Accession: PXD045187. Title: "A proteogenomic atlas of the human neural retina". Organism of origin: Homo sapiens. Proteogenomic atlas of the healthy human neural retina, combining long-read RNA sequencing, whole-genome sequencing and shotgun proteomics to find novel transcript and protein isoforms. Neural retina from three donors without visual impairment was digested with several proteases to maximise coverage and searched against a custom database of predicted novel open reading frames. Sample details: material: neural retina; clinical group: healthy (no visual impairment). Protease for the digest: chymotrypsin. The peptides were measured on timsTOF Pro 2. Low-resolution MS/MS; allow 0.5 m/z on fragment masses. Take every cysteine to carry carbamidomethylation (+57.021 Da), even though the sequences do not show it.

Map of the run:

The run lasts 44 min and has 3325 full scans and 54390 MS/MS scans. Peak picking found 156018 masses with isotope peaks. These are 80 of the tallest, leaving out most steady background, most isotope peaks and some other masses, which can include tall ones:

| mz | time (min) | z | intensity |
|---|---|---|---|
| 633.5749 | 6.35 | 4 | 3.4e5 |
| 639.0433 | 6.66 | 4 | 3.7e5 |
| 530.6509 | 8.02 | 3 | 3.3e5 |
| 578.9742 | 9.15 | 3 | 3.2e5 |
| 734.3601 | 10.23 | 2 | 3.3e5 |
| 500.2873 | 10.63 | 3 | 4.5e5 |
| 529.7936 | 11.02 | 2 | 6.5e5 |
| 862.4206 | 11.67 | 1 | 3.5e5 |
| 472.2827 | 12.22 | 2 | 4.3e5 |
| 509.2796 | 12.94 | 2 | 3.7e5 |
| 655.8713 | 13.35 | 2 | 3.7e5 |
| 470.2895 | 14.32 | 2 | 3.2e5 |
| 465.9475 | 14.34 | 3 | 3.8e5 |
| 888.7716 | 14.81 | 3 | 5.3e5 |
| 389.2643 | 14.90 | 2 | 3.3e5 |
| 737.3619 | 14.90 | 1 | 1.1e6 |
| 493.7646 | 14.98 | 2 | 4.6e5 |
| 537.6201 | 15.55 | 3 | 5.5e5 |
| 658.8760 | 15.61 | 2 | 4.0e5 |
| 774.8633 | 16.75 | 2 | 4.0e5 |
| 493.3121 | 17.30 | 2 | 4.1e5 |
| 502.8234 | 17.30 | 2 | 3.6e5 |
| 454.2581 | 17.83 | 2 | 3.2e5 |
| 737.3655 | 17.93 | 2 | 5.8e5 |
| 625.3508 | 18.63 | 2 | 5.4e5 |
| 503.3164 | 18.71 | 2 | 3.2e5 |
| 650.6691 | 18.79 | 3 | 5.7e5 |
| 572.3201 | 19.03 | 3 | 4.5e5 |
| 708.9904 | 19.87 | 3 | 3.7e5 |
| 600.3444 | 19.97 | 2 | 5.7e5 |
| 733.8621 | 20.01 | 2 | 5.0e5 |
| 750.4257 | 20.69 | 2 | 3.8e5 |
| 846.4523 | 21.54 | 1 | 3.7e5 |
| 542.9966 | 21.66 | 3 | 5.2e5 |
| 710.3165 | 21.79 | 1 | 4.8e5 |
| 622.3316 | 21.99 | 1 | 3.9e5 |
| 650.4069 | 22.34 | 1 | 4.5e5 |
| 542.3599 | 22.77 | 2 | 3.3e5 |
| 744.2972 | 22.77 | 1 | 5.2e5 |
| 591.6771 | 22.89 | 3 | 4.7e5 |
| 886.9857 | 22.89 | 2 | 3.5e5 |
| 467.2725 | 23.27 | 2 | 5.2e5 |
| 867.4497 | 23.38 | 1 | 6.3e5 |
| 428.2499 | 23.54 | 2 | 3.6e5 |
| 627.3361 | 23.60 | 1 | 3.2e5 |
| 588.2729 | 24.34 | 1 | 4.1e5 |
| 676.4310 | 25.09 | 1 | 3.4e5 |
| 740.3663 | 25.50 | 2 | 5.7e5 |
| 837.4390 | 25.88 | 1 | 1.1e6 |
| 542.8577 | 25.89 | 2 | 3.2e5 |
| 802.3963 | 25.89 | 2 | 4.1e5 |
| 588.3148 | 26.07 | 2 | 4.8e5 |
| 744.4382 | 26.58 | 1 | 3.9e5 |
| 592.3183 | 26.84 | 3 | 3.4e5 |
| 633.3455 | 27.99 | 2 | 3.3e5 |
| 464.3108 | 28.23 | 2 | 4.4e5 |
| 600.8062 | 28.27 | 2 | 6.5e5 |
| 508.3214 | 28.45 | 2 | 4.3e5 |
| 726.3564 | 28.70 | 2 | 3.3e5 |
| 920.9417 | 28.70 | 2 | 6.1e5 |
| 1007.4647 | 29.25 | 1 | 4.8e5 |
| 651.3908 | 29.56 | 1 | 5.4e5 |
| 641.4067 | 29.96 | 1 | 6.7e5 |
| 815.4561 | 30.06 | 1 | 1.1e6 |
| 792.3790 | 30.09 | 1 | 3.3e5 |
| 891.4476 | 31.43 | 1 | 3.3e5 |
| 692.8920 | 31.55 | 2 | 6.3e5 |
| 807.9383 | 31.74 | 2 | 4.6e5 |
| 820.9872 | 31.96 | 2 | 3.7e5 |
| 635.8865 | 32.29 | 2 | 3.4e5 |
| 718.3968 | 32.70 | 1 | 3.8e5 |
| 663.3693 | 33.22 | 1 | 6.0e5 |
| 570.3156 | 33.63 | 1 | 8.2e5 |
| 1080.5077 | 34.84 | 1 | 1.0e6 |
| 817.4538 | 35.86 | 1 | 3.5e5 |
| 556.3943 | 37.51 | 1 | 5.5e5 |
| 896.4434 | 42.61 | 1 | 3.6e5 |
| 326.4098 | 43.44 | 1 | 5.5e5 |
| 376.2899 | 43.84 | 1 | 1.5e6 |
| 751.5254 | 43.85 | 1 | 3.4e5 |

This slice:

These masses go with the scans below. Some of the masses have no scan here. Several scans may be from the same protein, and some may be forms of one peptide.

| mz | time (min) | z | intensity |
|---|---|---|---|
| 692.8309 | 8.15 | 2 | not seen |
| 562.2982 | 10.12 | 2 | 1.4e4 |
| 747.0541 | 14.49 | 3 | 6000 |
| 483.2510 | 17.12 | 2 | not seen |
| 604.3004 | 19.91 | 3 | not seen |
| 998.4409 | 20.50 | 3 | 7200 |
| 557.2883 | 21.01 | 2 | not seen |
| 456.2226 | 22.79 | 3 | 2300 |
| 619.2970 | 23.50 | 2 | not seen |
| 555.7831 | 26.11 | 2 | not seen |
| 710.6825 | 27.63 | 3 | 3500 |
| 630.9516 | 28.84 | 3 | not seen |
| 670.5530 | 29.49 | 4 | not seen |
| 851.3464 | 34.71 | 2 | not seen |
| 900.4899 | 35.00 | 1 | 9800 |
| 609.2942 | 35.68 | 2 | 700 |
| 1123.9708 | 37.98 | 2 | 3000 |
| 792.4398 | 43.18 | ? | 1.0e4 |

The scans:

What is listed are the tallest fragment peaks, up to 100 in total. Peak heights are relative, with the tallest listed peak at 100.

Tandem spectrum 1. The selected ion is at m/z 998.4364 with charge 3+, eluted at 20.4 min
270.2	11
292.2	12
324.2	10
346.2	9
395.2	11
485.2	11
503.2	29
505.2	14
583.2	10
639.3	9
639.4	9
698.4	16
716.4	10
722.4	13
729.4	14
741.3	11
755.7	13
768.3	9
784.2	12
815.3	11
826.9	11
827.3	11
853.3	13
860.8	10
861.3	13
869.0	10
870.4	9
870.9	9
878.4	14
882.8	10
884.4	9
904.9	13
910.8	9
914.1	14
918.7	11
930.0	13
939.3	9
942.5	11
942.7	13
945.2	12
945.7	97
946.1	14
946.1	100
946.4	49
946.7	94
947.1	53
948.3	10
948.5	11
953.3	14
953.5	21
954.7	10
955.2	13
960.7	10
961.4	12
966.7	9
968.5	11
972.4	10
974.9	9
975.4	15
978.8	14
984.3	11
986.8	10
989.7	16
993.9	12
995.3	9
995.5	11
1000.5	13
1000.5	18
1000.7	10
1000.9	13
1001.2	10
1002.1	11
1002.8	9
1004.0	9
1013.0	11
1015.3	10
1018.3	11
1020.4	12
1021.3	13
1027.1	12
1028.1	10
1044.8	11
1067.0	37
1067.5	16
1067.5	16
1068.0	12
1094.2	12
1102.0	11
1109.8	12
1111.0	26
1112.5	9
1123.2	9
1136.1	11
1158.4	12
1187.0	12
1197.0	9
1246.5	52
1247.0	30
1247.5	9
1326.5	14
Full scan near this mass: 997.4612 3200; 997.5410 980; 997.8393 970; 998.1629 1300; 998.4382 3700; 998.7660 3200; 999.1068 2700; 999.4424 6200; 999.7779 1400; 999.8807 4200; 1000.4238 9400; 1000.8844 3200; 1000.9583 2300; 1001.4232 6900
Leading candidate: SAPSCPSSSPSPGEEPEGEGETDPEKVHL
Estimated confidence: high, 90%
Competing matches: none found
Peaks accounted for: 722.4 [y6]; 1067.5 [y9]; 974.9 [y18^2]; 1067.0 [y20^2]; 1246.5 [y24^2]; 946.1 [y27^3]; 503.2 [b5]; 861.3 [b9]; 729.4 [b15^2]; 870.9 [b18^2]

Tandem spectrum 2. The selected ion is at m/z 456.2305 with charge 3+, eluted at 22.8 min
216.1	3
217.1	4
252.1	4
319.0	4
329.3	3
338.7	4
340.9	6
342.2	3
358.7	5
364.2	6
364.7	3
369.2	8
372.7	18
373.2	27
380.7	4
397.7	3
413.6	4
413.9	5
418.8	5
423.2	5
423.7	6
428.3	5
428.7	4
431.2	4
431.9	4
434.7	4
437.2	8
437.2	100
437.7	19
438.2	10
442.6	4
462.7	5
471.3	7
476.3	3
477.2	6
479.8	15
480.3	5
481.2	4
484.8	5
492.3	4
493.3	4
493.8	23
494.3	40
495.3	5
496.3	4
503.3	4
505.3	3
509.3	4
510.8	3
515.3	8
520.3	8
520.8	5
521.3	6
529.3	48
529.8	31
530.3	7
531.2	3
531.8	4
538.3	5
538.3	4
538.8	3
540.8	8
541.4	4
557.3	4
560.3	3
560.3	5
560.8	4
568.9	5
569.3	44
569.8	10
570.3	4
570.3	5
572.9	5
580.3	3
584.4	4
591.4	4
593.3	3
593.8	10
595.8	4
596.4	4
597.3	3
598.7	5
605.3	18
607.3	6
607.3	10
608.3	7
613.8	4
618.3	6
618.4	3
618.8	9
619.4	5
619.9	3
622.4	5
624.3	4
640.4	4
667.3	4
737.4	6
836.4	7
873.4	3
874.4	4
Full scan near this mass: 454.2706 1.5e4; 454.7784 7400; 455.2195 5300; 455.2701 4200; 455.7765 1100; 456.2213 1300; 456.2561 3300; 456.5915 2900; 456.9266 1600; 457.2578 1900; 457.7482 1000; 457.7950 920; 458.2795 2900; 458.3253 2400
Leading candidate: NHLELHELAQY
Estimated confidence: very high, 99%
Competing matches: none found
Peaks accounted for: 252.1 [b2]; 607.3 [b5]; 372.7 [b6^2]; 493.8 [b8^2]; 529.3 [b9^2]; 605.3 [y5-H2O]; 520.3 [b9-H2O^2]; 437.2 [y7^2 or b7^2]; 494.3 [y4 or b4]

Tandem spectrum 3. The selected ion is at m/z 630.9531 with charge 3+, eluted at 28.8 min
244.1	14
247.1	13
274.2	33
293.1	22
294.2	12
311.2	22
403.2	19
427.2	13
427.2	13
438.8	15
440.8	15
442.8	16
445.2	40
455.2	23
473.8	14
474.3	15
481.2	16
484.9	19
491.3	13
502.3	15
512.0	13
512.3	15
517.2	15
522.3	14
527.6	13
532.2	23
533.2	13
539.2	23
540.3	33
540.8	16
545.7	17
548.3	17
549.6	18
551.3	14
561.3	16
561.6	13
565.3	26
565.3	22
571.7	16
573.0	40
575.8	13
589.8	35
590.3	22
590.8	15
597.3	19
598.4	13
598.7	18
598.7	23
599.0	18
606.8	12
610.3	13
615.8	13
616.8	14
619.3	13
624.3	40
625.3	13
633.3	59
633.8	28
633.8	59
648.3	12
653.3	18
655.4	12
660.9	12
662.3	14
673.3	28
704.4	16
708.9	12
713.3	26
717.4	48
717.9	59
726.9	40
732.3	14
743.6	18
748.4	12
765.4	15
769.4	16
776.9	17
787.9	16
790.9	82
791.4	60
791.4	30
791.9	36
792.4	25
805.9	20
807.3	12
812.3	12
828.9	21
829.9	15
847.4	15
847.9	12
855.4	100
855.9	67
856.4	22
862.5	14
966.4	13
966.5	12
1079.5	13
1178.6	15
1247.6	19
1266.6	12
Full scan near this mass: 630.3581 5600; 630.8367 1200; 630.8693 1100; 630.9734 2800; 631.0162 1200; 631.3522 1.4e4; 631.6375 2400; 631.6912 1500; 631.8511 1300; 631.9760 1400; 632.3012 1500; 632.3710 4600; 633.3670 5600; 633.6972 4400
Leading candidate: KGHDLNEDGLVSWEEY
Estimated confidence: very high, 99%
Competing matches: none found
Peaks accounted for: 311.2 [y2]; 713.3 [y5]; 812.3 [y6]; 551.3 [b5]; 455.2 [b8^2]; 966.4 [b9]; 1079.5 [b10]; 540.3 [b10^2]; 1178.6 [b11]; 589.8 [b11^2]; 633.3 [b12^2]; 790.9 [b14^2]; 855.4 [b15^2]; 293.1 [y2-H2O]; 648.3 [b6-NH3]; 717.4 [b13-H2O^2]

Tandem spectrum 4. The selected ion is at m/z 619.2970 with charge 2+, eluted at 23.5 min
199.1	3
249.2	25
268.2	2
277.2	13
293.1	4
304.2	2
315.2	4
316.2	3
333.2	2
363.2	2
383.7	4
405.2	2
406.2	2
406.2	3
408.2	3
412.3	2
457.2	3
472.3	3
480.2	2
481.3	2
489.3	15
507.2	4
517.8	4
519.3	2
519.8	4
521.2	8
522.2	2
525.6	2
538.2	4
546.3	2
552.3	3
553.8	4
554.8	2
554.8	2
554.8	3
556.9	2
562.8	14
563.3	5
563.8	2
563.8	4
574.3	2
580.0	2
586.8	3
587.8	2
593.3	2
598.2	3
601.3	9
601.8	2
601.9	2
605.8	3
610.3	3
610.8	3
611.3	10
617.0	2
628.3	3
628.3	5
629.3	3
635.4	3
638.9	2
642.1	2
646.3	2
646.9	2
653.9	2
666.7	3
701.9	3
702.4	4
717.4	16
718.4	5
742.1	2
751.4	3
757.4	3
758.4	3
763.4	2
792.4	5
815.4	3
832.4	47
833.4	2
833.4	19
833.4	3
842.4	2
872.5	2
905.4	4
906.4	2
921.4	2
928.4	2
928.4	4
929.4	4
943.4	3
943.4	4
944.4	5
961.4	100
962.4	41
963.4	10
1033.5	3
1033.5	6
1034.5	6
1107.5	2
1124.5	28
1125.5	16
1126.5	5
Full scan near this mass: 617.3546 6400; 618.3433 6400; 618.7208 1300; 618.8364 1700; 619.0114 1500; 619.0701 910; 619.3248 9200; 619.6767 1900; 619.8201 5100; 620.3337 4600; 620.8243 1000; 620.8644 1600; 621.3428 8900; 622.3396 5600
Leading candidate: IYEDVERQW
Estimated confidence: very high, 99%
Competing matches: none found
Peaks accounted for: 333.2 [y2]; 489.3 [y3]; 717.4 [y5]; 832.4 [y6]; 961.4 [y7]; 1124.5 [y8]; 562.8 [y8^2]; 277.2 [b2]; 406.2 [b3]; 521.2 [b4]; 905.4 [b7]; 1033.5 [b8]; 315.2 [y2-H2O]; 601.3 [y4-NH3]; 815.4 [y6-NH3]; 943.4 [y7-H2O]; 944.4 [y7-NH3]; 1107.5 [y8-NH3]; 249.2 [a2]; 522.2 [b4 M+1]; 718.4 [y5 M+1]; 833.4 [y6 M+1]; 906.4 [b7 M+1]; 962.4 [y7 M+1]; 1125.5 [y8 M+1]

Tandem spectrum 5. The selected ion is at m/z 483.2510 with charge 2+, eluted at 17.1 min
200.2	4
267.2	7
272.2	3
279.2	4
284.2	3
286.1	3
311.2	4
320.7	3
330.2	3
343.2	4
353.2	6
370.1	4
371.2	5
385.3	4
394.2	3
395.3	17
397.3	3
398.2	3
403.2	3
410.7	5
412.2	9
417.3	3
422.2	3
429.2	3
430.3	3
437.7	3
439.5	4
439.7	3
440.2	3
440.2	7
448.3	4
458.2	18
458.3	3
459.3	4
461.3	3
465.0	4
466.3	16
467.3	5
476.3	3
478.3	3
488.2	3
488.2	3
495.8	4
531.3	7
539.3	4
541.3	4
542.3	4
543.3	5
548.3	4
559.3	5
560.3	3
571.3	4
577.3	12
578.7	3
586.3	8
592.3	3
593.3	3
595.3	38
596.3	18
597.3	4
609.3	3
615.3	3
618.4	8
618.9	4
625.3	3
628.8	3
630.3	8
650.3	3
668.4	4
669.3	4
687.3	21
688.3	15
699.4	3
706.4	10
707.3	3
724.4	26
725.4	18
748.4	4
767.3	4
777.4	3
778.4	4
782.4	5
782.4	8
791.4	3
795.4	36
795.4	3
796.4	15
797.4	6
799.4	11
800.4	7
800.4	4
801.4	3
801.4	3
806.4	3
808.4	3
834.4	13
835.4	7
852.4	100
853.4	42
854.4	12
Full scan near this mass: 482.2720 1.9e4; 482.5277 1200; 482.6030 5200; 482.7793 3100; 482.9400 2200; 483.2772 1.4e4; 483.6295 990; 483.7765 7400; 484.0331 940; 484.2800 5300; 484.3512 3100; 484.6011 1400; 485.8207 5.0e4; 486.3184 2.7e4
Leading candidate: LGAEEAKTF
Estimated confidence: very high, 99%
Competing matches: none found
Peaks accounted for: 267.2 [y2]; 395.3 [y3]; 466.3 [y4]; 595.3 [y5]; 724.4 [y6]; 795.4 [y7]; 852.4 [y8]; 371.2 [b4]; 571.3 [b6]; 699.4 [b7]; 448.3 [y4-H2O]; 577.3 [y5-H2O]; 706.4 [y6-H2O]; 777.4 [y7-H2O]; 778.4 [y7-NH3]; 834.4 [y8-H2O]; 353.2 [b4-H2O]; 782.4 [b8-H2O]; 467.3 [y4 M+1]; 596.3 [y5 M+1]; 853.4 [y8 M+1]

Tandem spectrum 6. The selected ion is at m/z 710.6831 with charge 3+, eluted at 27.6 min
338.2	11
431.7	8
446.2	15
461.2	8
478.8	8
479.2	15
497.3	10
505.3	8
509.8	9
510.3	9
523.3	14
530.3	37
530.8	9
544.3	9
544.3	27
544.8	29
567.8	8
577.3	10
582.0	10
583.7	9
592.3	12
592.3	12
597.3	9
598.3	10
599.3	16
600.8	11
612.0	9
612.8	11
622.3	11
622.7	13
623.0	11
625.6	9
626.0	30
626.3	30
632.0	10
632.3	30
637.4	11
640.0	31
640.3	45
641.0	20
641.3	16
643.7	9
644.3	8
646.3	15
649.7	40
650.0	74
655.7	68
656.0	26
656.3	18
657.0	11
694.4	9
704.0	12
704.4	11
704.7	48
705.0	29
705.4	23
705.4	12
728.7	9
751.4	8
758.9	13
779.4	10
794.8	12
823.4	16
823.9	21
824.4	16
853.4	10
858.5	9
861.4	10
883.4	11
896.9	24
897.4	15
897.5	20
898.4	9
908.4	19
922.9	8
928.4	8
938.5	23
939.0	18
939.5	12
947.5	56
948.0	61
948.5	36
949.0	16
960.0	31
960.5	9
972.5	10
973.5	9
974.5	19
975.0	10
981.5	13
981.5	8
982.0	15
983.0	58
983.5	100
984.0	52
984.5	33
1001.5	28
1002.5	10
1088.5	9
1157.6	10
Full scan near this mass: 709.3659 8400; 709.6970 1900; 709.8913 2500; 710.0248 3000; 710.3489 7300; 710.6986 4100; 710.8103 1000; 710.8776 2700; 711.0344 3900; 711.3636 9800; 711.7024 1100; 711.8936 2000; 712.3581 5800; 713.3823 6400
Leading candidate: KMADKDGDLIATKEEFTAF
Estimated confidence: very high, 99%
Competing matches: none found
Peaks accounted for: 338.2 [y3]; 972.5 [y8]; 1001.5 [y18^2]; 446.2 [b4]; 861.4 [b8]; 974.5 [b9]; 544.3 [b10^2]; 694.4 [b13^2]; 758.9 [b14^2]; 823.4 [b15^2]; 896.9 [b16^2]; 947.5 [b17^2]; 632.3 [b17^3]; 983.5 [b18^2]; 655.7 [b18^3]; 704.7 [prec-H2O^3]

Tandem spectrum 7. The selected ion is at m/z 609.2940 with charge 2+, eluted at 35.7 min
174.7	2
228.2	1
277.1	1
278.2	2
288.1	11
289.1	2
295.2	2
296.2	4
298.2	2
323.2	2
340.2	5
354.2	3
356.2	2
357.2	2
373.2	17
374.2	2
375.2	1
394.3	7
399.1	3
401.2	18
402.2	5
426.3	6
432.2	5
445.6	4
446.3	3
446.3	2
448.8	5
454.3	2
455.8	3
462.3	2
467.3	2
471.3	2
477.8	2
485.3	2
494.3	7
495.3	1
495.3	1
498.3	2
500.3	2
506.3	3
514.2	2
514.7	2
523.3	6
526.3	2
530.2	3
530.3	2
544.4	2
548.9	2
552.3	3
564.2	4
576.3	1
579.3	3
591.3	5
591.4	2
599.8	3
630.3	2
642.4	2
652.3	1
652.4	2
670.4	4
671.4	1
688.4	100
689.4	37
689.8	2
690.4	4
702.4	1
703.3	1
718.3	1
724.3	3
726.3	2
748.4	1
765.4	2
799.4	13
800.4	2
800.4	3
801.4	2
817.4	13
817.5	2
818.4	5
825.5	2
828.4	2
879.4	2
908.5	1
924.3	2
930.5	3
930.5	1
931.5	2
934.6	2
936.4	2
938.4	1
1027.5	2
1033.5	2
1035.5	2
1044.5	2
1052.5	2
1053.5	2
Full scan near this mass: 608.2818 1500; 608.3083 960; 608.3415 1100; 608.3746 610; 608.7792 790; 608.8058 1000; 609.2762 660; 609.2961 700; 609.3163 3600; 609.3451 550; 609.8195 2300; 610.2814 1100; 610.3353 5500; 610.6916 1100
Leading candidate: (ac)-MNLEPPKAEF
Estimated confidence: very high, 99%
Competing matches: none found
Peaks accounted for: 295.2 [y2]; 494.3 [y4]; 591.3 [y5]; 296.2 [y5^2]; 688.4 [y6]; 817.4 [y7]; 930.5 [y8]; 288.1 [b2]; 401.2 [b3]; 530.2 [b4]; 724.3 [b6]; 670.4 [y6-H2O]; 799.4 [y7-H2O]; 1035.5 [b9-NH3]; 373.2 [a3]; 402.2 [b3 M+1]; 495.3 [y4 M+1]; 689.4 [y6 M+1]

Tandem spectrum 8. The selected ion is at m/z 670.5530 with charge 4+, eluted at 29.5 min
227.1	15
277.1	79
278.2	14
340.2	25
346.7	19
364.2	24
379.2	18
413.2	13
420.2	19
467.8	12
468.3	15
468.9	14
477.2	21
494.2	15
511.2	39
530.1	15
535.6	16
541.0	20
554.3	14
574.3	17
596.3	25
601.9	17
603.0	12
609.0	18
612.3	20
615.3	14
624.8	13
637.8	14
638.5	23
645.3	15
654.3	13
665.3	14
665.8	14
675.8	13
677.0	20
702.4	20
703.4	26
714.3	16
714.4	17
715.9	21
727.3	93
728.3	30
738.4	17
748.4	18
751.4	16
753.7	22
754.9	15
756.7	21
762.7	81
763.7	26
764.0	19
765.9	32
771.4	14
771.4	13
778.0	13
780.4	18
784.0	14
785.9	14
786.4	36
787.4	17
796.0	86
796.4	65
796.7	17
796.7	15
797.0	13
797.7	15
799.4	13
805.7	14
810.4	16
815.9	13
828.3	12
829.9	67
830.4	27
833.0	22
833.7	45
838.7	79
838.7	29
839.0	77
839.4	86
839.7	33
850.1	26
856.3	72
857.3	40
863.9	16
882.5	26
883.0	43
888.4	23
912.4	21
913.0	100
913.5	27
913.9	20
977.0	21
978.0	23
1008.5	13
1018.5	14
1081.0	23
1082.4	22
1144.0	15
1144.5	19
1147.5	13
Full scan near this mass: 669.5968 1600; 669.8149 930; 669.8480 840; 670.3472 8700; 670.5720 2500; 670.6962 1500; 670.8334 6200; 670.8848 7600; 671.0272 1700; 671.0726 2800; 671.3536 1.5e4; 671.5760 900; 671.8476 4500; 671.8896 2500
Leading candidate: SHDGNTDEPEWVKTEREQFVEF
Estimated confidence: very high, 99%
Competing matches: none found
Peaks accounted for: 912.4 [y14^2]; 977.0 [y15^2]; 340.2 [b3]; 511.2 [b5]; 612.3 [b6]; 727.3 [b7]; 364.2 [b7^2]; 856.3 [b8]; 1082.4 [b10]; 748.4 [b13^2]; 796.0 [b20^3]; 839.0 [b21^3]; 494.2 [b5-NH3]; 728.3 [b7 M+1]; 857.3 [b8 M+1]

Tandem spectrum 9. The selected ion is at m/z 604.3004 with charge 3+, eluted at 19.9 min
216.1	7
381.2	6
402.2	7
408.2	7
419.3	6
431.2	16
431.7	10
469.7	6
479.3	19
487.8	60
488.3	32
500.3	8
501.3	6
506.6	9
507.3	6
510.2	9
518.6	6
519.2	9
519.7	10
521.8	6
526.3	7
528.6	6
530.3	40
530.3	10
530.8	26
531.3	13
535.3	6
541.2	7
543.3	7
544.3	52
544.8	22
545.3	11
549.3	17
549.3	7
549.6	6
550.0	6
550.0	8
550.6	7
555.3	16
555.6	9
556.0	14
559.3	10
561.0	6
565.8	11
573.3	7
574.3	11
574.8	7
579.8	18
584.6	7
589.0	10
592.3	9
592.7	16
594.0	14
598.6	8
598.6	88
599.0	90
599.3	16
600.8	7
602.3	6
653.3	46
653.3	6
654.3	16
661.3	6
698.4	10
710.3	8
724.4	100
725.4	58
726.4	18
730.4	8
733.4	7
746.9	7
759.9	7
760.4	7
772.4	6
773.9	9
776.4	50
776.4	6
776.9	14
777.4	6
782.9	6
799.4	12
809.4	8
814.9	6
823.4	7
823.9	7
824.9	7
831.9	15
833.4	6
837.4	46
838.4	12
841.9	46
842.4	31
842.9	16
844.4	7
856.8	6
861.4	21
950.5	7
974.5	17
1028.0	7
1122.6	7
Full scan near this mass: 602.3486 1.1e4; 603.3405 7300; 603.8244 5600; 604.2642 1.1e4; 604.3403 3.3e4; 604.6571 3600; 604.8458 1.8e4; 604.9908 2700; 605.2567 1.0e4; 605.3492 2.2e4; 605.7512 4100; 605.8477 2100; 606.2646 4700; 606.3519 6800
Compared with scan 6, the neutral mass is about 319.15 Da lighter. Shared peaks include that scan's b8, b9, b10^2 and b15^2. Moved by the same mass, divided by the ion's charge: that scan's y8 to 653.3 (y5 here), y18^2 to 841.9 (y15^2 here).
Leading candidate: KMADKDGDLIATKEEF
Estimated confidence: very high, 99%
Competing matches: none found
Peaks accounted for: 653.3 [y5]; 724.4 [y6]; 837.4 [y7]; 419.3 [y7^2]; 950.5 [y8]; 1122.6 [y10]; 776.4 [y14^2]; 841.9 [y15^2]; 574.3 [b5]; 861.4 [b8]; 431.2 [b8^2]; 974.5 [b9]; 487.8 [b9^2]; 544.3 [b10^2]; 579.8 [b11^2]; 823.4 [b15^2]; 844.4 [b8-NH3]; 598.6 [prec-H2O^3]; 725.4 [y6 M+1]; 838.4 [y7 M+1]

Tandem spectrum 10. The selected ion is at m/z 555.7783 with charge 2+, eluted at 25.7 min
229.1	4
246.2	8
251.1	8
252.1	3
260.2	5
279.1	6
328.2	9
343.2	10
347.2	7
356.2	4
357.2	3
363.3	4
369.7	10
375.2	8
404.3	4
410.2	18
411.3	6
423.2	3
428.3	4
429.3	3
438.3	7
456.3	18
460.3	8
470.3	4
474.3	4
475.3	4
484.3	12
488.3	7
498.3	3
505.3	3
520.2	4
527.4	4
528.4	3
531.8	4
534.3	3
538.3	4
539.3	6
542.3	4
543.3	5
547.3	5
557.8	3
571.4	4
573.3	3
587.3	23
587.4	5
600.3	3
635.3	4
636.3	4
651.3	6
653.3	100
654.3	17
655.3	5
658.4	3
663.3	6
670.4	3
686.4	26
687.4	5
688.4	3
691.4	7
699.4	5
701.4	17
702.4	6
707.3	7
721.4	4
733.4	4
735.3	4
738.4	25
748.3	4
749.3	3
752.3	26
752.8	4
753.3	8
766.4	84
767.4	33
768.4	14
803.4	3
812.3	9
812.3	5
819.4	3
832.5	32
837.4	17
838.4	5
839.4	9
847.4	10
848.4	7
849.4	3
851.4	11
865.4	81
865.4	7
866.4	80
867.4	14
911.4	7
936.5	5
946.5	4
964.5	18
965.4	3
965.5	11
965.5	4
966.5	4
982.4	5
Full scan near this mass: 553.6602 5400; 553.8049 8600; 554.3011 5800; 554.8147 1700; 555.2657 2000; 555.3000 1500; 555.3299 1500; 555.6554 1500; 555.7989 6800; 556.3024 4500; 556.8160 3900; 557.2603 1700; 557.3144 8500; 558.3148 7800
Leading candidate: DYMKDIVVQ
Estimated confidence: very high, 99%
Competing matches: none found
Peaks accounted for: 246.2 [y2]; 573.3 [y5]; 701.4 [y6]; 832.5 [y7]; 279.1 [b2]; 410.2 [b3]; 538.3 [b4]; 653.3 [b5]; 766.4 [b6]; 865.4 [b7]; 964.5 [b8]; 229.1 [y2-NH3]; 328.2 [y3-NH3]; 520.2 [b4-H2O]; 635.3 [b5-H2O]; 636.3 [b5-NH3]; 748.3 [b6-H2O]; 847.4 [b7-H2O]; 946.5 [b8-H2O]; 251.1 [a2]; 738.4 [a6]; 837.4 [a7]; 411.3 [b3 M+1]; 654.3 [b5 M+1]; 702.4 [y6 M+1]; 767.4 [b6 M+1]; 965.4 [b8 M+1]

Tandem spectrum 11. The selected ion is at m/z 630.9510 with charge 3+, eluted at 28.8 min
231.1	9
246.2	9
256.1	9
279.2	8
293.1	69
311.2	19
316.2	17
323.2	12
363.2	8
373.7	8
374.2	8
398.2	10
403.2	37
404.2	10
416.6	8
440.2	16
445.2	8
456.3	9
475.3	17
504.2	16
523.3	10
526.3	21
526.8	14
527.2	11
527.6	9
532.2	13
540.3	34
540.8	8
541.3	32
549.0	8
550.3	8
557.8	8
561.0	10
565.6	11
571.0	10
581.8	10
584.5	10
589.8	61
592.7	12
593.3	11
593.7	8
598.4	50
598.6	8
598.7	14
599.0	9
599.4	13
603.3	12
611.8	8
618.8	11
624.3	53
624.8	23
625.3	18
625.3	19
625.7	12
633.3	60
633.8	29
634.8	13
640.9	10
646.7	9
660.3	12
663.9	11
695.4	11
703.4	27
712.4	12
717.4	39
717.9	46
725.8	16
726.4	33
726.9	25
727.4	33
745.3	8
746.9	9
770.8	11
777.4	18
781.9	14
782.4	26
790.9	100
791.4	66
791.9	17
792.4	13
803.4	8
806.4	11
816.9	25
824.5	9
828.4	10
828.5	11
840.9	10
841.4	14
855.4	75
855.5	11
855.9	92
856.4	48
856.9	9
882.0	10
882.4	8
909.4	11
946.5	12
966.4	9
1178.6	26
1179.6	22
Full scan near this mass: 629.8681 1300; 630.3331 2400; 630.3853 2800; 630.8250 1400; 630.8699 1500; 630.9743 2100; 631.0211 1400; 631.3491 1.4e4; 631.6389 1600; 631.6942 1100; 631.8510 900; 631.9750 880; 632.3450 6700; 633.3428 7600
Same precursor as scan 3 and at about the same time. Recurring here: that scan's b9, b10^2, b11, b11^2, b12^2, b14^2, b15^2 and y2.
Leading candidate: KGHDLNEDGLVSWEEY
Estimated confidence: very high, 99%
Competing matches: none found
Peaks accounted for: 311.2 [y2]; 440.2 [y3]; 882.0 [y15^2]; 323.2 [b3]; 909.4 [b8]; 966.4 [b9]; 540.3 [b10^2]; 1178.6 [b11]; 589.8 [b11^2]; 633.3 [b12^2]; 726.4 [b13^2]; 790.9 [b14^2]; 855.4 [b15^2]; 777.4 [b7-NH3]; 717.4 [b13-H2O^2]; 1179.6 [b11 M+1]

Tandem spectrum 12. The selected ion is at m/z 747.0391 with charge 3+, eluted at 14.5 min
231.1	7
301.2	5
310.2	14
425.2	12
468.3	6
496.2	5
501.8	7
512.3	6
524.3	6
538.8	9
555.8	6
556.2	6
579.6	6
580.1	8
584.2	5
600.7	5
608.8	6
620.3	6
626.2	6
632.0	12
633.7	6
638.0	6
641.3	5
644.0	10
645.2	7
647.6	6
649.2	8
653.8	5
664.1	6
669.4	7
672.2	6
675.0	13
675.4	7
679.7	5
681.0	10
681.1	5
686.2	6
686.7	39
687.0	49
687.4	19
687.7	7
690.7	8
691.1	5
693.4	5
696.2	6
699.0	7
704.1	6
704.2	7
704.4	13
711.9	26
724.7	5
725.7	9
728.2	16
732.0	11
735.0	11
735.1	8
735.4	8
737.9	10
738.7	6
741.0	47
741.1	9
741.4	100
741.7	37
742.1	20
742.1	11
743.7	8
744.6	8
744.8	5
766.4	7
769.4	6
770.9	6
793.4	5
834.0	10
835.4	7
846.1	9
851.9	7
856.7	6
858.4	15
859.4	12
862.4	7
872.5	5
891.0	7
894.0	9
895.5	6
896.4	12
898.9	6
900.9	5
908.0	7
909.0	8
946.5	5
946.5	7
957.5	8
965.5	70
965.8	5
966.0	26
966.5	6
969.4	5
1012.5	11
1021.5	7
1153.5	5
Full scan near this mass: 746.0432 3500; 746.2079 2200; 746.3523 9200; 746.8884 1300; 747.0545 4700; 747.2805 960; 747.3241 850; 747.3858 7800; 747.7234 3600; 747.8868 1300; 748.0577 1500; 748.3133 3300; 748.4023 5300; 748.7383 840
Leading candidate: ESDQNKDGKLTKEEIVDKY
Estimated confidence: very high, 99%
Competing matches: none found
Peaks accounted for: 310.2 [y2]; 425.2 [y3]; 524.3 [y4]; 766.4 [y6]; 895.5 [y7]; 711.9 [y12^2]; 769.4 [y13^2]; 1012.5 [y17^2]; 704.4 [y18^3]; 858.4 [b15^2]; 965.5 [b17^2]; 687.0 [b18^3]; 741.4 [prec-H2O^3]

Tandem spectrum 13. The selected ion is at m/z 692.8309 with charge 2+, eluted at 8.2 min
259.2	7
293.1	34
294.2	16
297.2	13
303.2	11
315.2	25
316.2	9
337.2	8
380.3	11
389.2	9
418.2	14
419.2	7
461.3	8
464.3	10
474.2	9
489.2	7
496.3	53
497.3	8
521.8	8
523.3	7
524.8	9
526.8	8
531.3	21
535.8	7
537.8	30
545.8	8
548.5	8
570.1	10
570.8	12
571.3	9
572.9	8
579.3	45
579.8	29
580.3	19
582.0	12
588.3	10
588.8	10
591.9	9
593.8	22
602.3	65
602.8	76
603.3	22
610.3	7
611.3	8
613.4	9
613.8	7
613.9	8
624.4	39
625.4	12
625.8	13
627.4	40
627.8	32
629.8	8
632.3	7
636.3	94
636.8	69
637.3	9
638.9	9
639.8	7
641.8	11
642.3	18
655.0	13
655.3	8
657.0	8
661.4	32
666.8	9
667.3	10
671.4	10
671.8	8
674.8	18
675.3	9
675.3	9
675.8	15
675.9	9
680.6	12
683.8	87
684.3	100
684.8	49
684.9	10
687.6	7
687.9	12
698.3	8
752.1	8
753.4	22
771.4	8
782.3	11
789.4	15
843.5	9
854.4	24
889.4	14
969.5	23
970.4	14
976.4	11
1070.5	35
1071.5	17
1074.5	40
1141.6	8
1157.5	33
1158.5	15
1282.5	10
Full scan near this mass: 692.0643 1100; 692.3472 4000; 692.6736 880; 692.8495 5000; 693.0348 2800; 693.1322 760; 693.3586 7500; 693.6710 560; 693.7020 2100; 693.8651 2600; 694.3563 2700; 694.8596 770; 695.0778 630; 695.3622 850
Leading candidate: INSTDTEKGKEY
Estimated confidence: very high, 99%
Competing matches: none found
Peaks accounted for: 496.3 [y4]; 624.4 [y5]; 753.4 [y6]; 854.4 [y7]; 969.5 [y8]; 1070.5 [y9]; 535.8 [y9^2]; 1157.5 [y10]; 579.3 [y10^2]; 636.3 [y11^2]; 315.2 [b3]; 531.3 [b5]; 632.3 [b6]; 889.4 [b8]; 1074.5 [b10]; 537.8 [b10^2]; 602.3 [b11^2]; 293.1 [y2-H2O]; 297.2 [b3-H2O]; 683.8 [prec-H2O^2]; 497.3 [y4 M+1]; 625.4 [y5 M+1]; 970.4 [y8 M+1]; 1071.5 [y9 M+1]; 1158.5 [y10 M+1]

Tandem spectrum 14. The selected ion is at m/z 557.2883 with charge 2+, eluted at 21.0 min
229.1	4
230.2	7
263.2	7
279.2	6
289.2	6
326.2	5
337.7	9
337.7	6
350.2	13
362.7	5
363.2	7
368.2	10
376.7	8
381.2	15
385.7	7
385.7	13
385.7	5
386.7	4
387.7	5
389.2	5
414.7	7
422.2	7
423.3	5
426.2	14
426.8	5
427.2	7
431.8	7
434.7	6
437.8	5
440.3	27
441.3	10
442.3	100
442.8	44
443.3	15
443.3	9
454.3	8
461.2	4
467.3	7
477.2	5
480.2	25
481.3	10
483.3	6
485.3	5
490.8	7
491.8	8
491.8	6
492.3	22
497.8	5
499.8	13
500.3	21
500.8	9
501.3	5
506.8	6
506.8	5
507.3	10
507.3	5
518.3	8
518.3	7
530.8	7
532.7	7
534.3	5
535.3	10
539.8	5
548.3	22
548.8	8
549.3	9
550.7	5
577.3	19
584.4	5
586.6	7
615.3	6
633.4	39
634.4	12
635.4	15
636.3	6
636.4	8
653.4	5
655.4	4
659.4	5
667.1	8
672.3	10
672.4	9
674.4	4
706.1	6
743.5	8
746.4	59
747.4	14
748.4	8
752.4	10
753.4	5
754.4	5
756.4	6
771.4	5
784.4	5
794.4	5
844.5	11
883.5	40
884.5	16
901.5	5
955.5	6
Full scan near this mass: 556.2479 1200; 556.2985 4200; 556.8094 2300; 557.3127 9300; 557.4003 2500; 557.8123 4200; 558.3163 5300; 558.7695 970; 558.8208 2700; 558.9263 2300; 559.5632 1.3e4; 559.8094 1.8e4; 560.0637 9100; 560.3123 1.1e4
Leading candidate: TEHLDRVML
Estimated confidence: very high, 99%
Competing matches: none found
Peaks accounted for: 263.2 [y2]; 518.3 [y4]; 633.4 [y5]; 746.4 [y6]; 883.5 [y7]; 442.3 [y7^2]; 368.2 [b3]; 752.4 [b6]; 615.3 [y5-H2O]; 350.2 [b3-H2O]; 548.3 [prec-H2O^2]; 634.4 [y5 M+1]; 747.4 [y6 M+1]; 753.4 [b6 M+1]; 884.5 [y7 M+1]

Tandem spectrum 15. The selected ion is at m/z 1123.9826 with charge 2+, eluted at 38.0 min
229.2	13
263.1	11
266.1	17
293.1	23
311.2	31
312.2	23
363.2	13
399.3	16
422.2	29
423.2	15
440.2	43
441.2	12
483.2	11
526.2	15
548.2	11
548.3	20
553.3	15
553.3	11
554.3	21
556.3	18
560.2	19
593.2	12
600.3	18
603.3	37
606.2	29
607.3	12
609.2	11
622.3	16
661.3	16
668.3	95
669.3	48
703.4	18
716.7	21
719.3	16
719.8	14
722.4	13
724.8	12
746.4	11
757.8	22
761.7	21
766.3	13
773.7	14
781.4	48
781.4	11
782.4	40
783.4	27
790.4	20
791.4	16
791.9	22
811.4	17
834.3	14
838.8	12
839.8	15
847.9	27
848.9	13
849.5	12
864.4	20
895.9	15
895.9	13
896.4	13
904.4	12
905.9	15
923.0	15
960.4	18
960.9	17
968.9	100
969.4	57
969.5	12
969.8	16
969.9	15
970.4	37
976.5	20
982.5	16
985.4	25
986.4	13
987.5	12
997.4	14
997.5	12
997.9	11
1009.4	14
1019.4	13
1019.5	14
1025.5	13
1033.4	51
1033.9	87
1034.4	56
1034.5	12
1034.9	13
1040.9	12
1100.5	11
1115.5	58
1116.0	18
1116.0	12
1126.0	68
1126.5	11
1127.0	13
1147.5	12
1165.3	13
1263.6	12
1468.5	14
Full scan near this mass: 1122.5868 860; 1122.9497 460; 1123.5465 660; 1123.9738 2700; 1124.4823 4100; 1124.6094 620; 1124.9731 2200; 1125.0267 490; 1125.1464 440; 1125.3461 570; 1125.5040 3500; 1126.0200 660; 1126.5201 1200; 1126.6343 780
Leading candidate: ETMEDIDKNADGFIDLEEY
Estimated confidence: very high, 99%
Competing matches: none found
Peaks accounted for: 311.2 [y2]; 440.2 [y3]; 553.3 [y4]; 668.3 [y5]; 781.4 [y6]; 985.4 [y8]; 1100.5 [y9]; 606.2 [b5]; 719.3 [b6]; 834.3 [b7]; 1147.5 [b10]; 968.9 [b17^2]; 1033.9 [b18^2]; 293.1 [y2-H2O]; 422.2 [y3-H2O]; 1115.5 [prec-H2O^2]; 441.2 [y3 M+1]; 607.3 [b5 M+1]; 669.3 [y5 M+1]; 986.4 [y8 M+1]

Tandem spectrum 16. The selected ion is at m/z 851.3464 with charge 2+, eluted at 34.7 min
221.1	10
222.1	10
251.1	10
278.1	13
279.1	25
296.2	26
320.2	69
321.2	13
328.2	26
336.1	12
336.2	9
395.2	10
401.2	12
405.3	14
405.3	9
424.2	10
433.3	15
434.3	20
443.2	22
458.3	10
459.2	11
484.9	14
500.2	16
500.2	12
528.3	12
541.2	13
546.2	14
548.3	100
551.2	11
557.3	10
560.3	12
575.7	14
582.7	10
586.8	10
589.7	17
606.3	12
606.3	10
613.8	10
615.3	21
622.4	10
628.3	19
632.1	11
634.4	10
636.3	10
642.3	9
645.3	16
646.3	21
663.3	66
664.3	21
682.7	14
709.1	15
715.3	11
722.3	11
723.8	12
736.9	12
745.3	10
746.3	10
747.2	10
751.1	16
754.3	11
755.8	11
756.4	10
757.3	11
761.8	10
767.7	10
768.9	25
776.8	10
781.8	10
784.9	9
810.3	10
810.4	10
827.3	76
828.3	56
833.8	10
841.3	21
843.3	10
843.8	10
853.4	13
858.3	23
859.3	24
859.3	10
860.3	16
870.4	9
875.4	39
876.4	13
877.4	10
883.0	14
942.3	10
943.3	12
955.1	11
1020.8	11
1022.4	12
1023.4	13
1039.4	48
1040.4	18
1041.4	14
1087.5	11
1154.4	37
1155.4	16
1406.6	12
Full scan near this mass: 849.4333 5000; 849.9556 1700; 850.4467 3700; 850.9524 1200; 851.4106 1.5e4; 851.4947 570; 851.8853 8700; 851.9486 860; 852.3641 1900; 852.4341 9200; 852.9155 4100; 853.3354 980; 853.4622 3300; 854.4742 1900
Leading candidate: GYVLDDPDPDDGFNY
Estimated confidence: very high, 99%
Competing matches: none found
Peaks accounted for: 296.2 [y2]; 443.2 [y3]; 500.2 [y4]; 615.3 [y5]; 827.3 [y7]; 942.3 [y8]; 1039.4 [y9]; 1154.4 [y10]; 221.1 [b2]; 320.2 [b3]; 433.3 [b4]; 548.3 [b5]; 663.3 [b6]; 875.4 [b8]; 1087.5 [b10]; 1406.6 [b13]; 278.1 [y2-H2O]; 279.1 [y2-NH3]; 810.3 [y7-NH3]; 1022.4 [y9-NH3]; 645.3 [b6-H2O]; 405.3 [a4]; 664.3 [b6 M+1]; 876.4 [b8 M+1]; 1040.4 [y9 M+1]; 1155.4 [y10 M+1]

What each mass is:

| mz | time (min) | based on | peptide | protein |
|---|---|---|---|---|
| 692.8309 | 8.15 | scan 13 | INSTDTEKGKEY | SLC12A5 |
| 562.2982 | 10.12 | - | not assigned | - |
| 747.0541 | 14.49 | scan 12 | ESDQNKDGKLTKEEIVDKY | CALU |
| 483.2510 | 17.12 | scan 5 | LGAEEAKTF | CALU |
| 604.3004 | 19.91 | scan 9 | KMADKDGDLIATKEEF | CALU |
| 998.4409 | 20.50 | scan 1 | SAPSCPSSSPSPGEEPEGEGETDPEKVHL | SLC12A5 |
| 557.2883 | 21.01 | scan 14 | TEHLDRVML | SLC12A5 |
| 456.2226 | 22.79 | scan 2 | NHLELHELAQY | PDE6G |
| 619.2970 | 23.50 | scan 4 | IYEDVERQW | CALU |
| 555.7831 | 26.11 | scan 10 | DYMKDIVVQ | CALU |
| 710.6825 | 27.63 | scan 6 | KMADKDGDLIATKEEFTAF | CALU |
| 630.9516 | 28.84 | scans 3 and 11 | KGHDLNEDGLVSWEEY | CALU |
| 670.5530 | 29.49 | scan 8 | SHDGNTDEPEWVKTEREQFVEF | CALU |
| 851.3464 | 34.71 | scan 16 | GYVLDDPDPDDGFNY | CALU |
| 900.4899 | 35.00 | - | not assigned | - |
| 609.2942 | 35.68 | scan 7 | (ac)-MNLEPPKAEF | PDE6G |
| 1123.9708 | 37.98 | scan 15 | ETMEDIDKNADGFIDLEEY | CALU |
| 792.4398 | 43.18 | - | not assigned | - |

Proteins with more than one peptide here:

- Scans 1, 13 and 14: 3 peptides of Solute carrier family 12 member 5 (SLC12A5, Q9H2X9). These scans cover residues 52-63, 1001-1029 and 1118-1126 of its 1139 residues.
- Scans 2 and 7: 2 peptides of Retinal rod rhodopsin-sensitive cGMP 3',5'-cyclic phosphodiesterase subunit gamma (PDE6G, P18545). These scans cover residues 1-10 and 74-84 of its 87 residues.
- Scans 3, 4, 5, 6, 8, 9, 10, 11, 12, 15 and 16: 10 peptides of Calumenin (CALU, O43852). These scans cover residues 53-61, 105-129, 135-149, 161-179, 186-213, 219-240 and 276-294 of its 315 residues.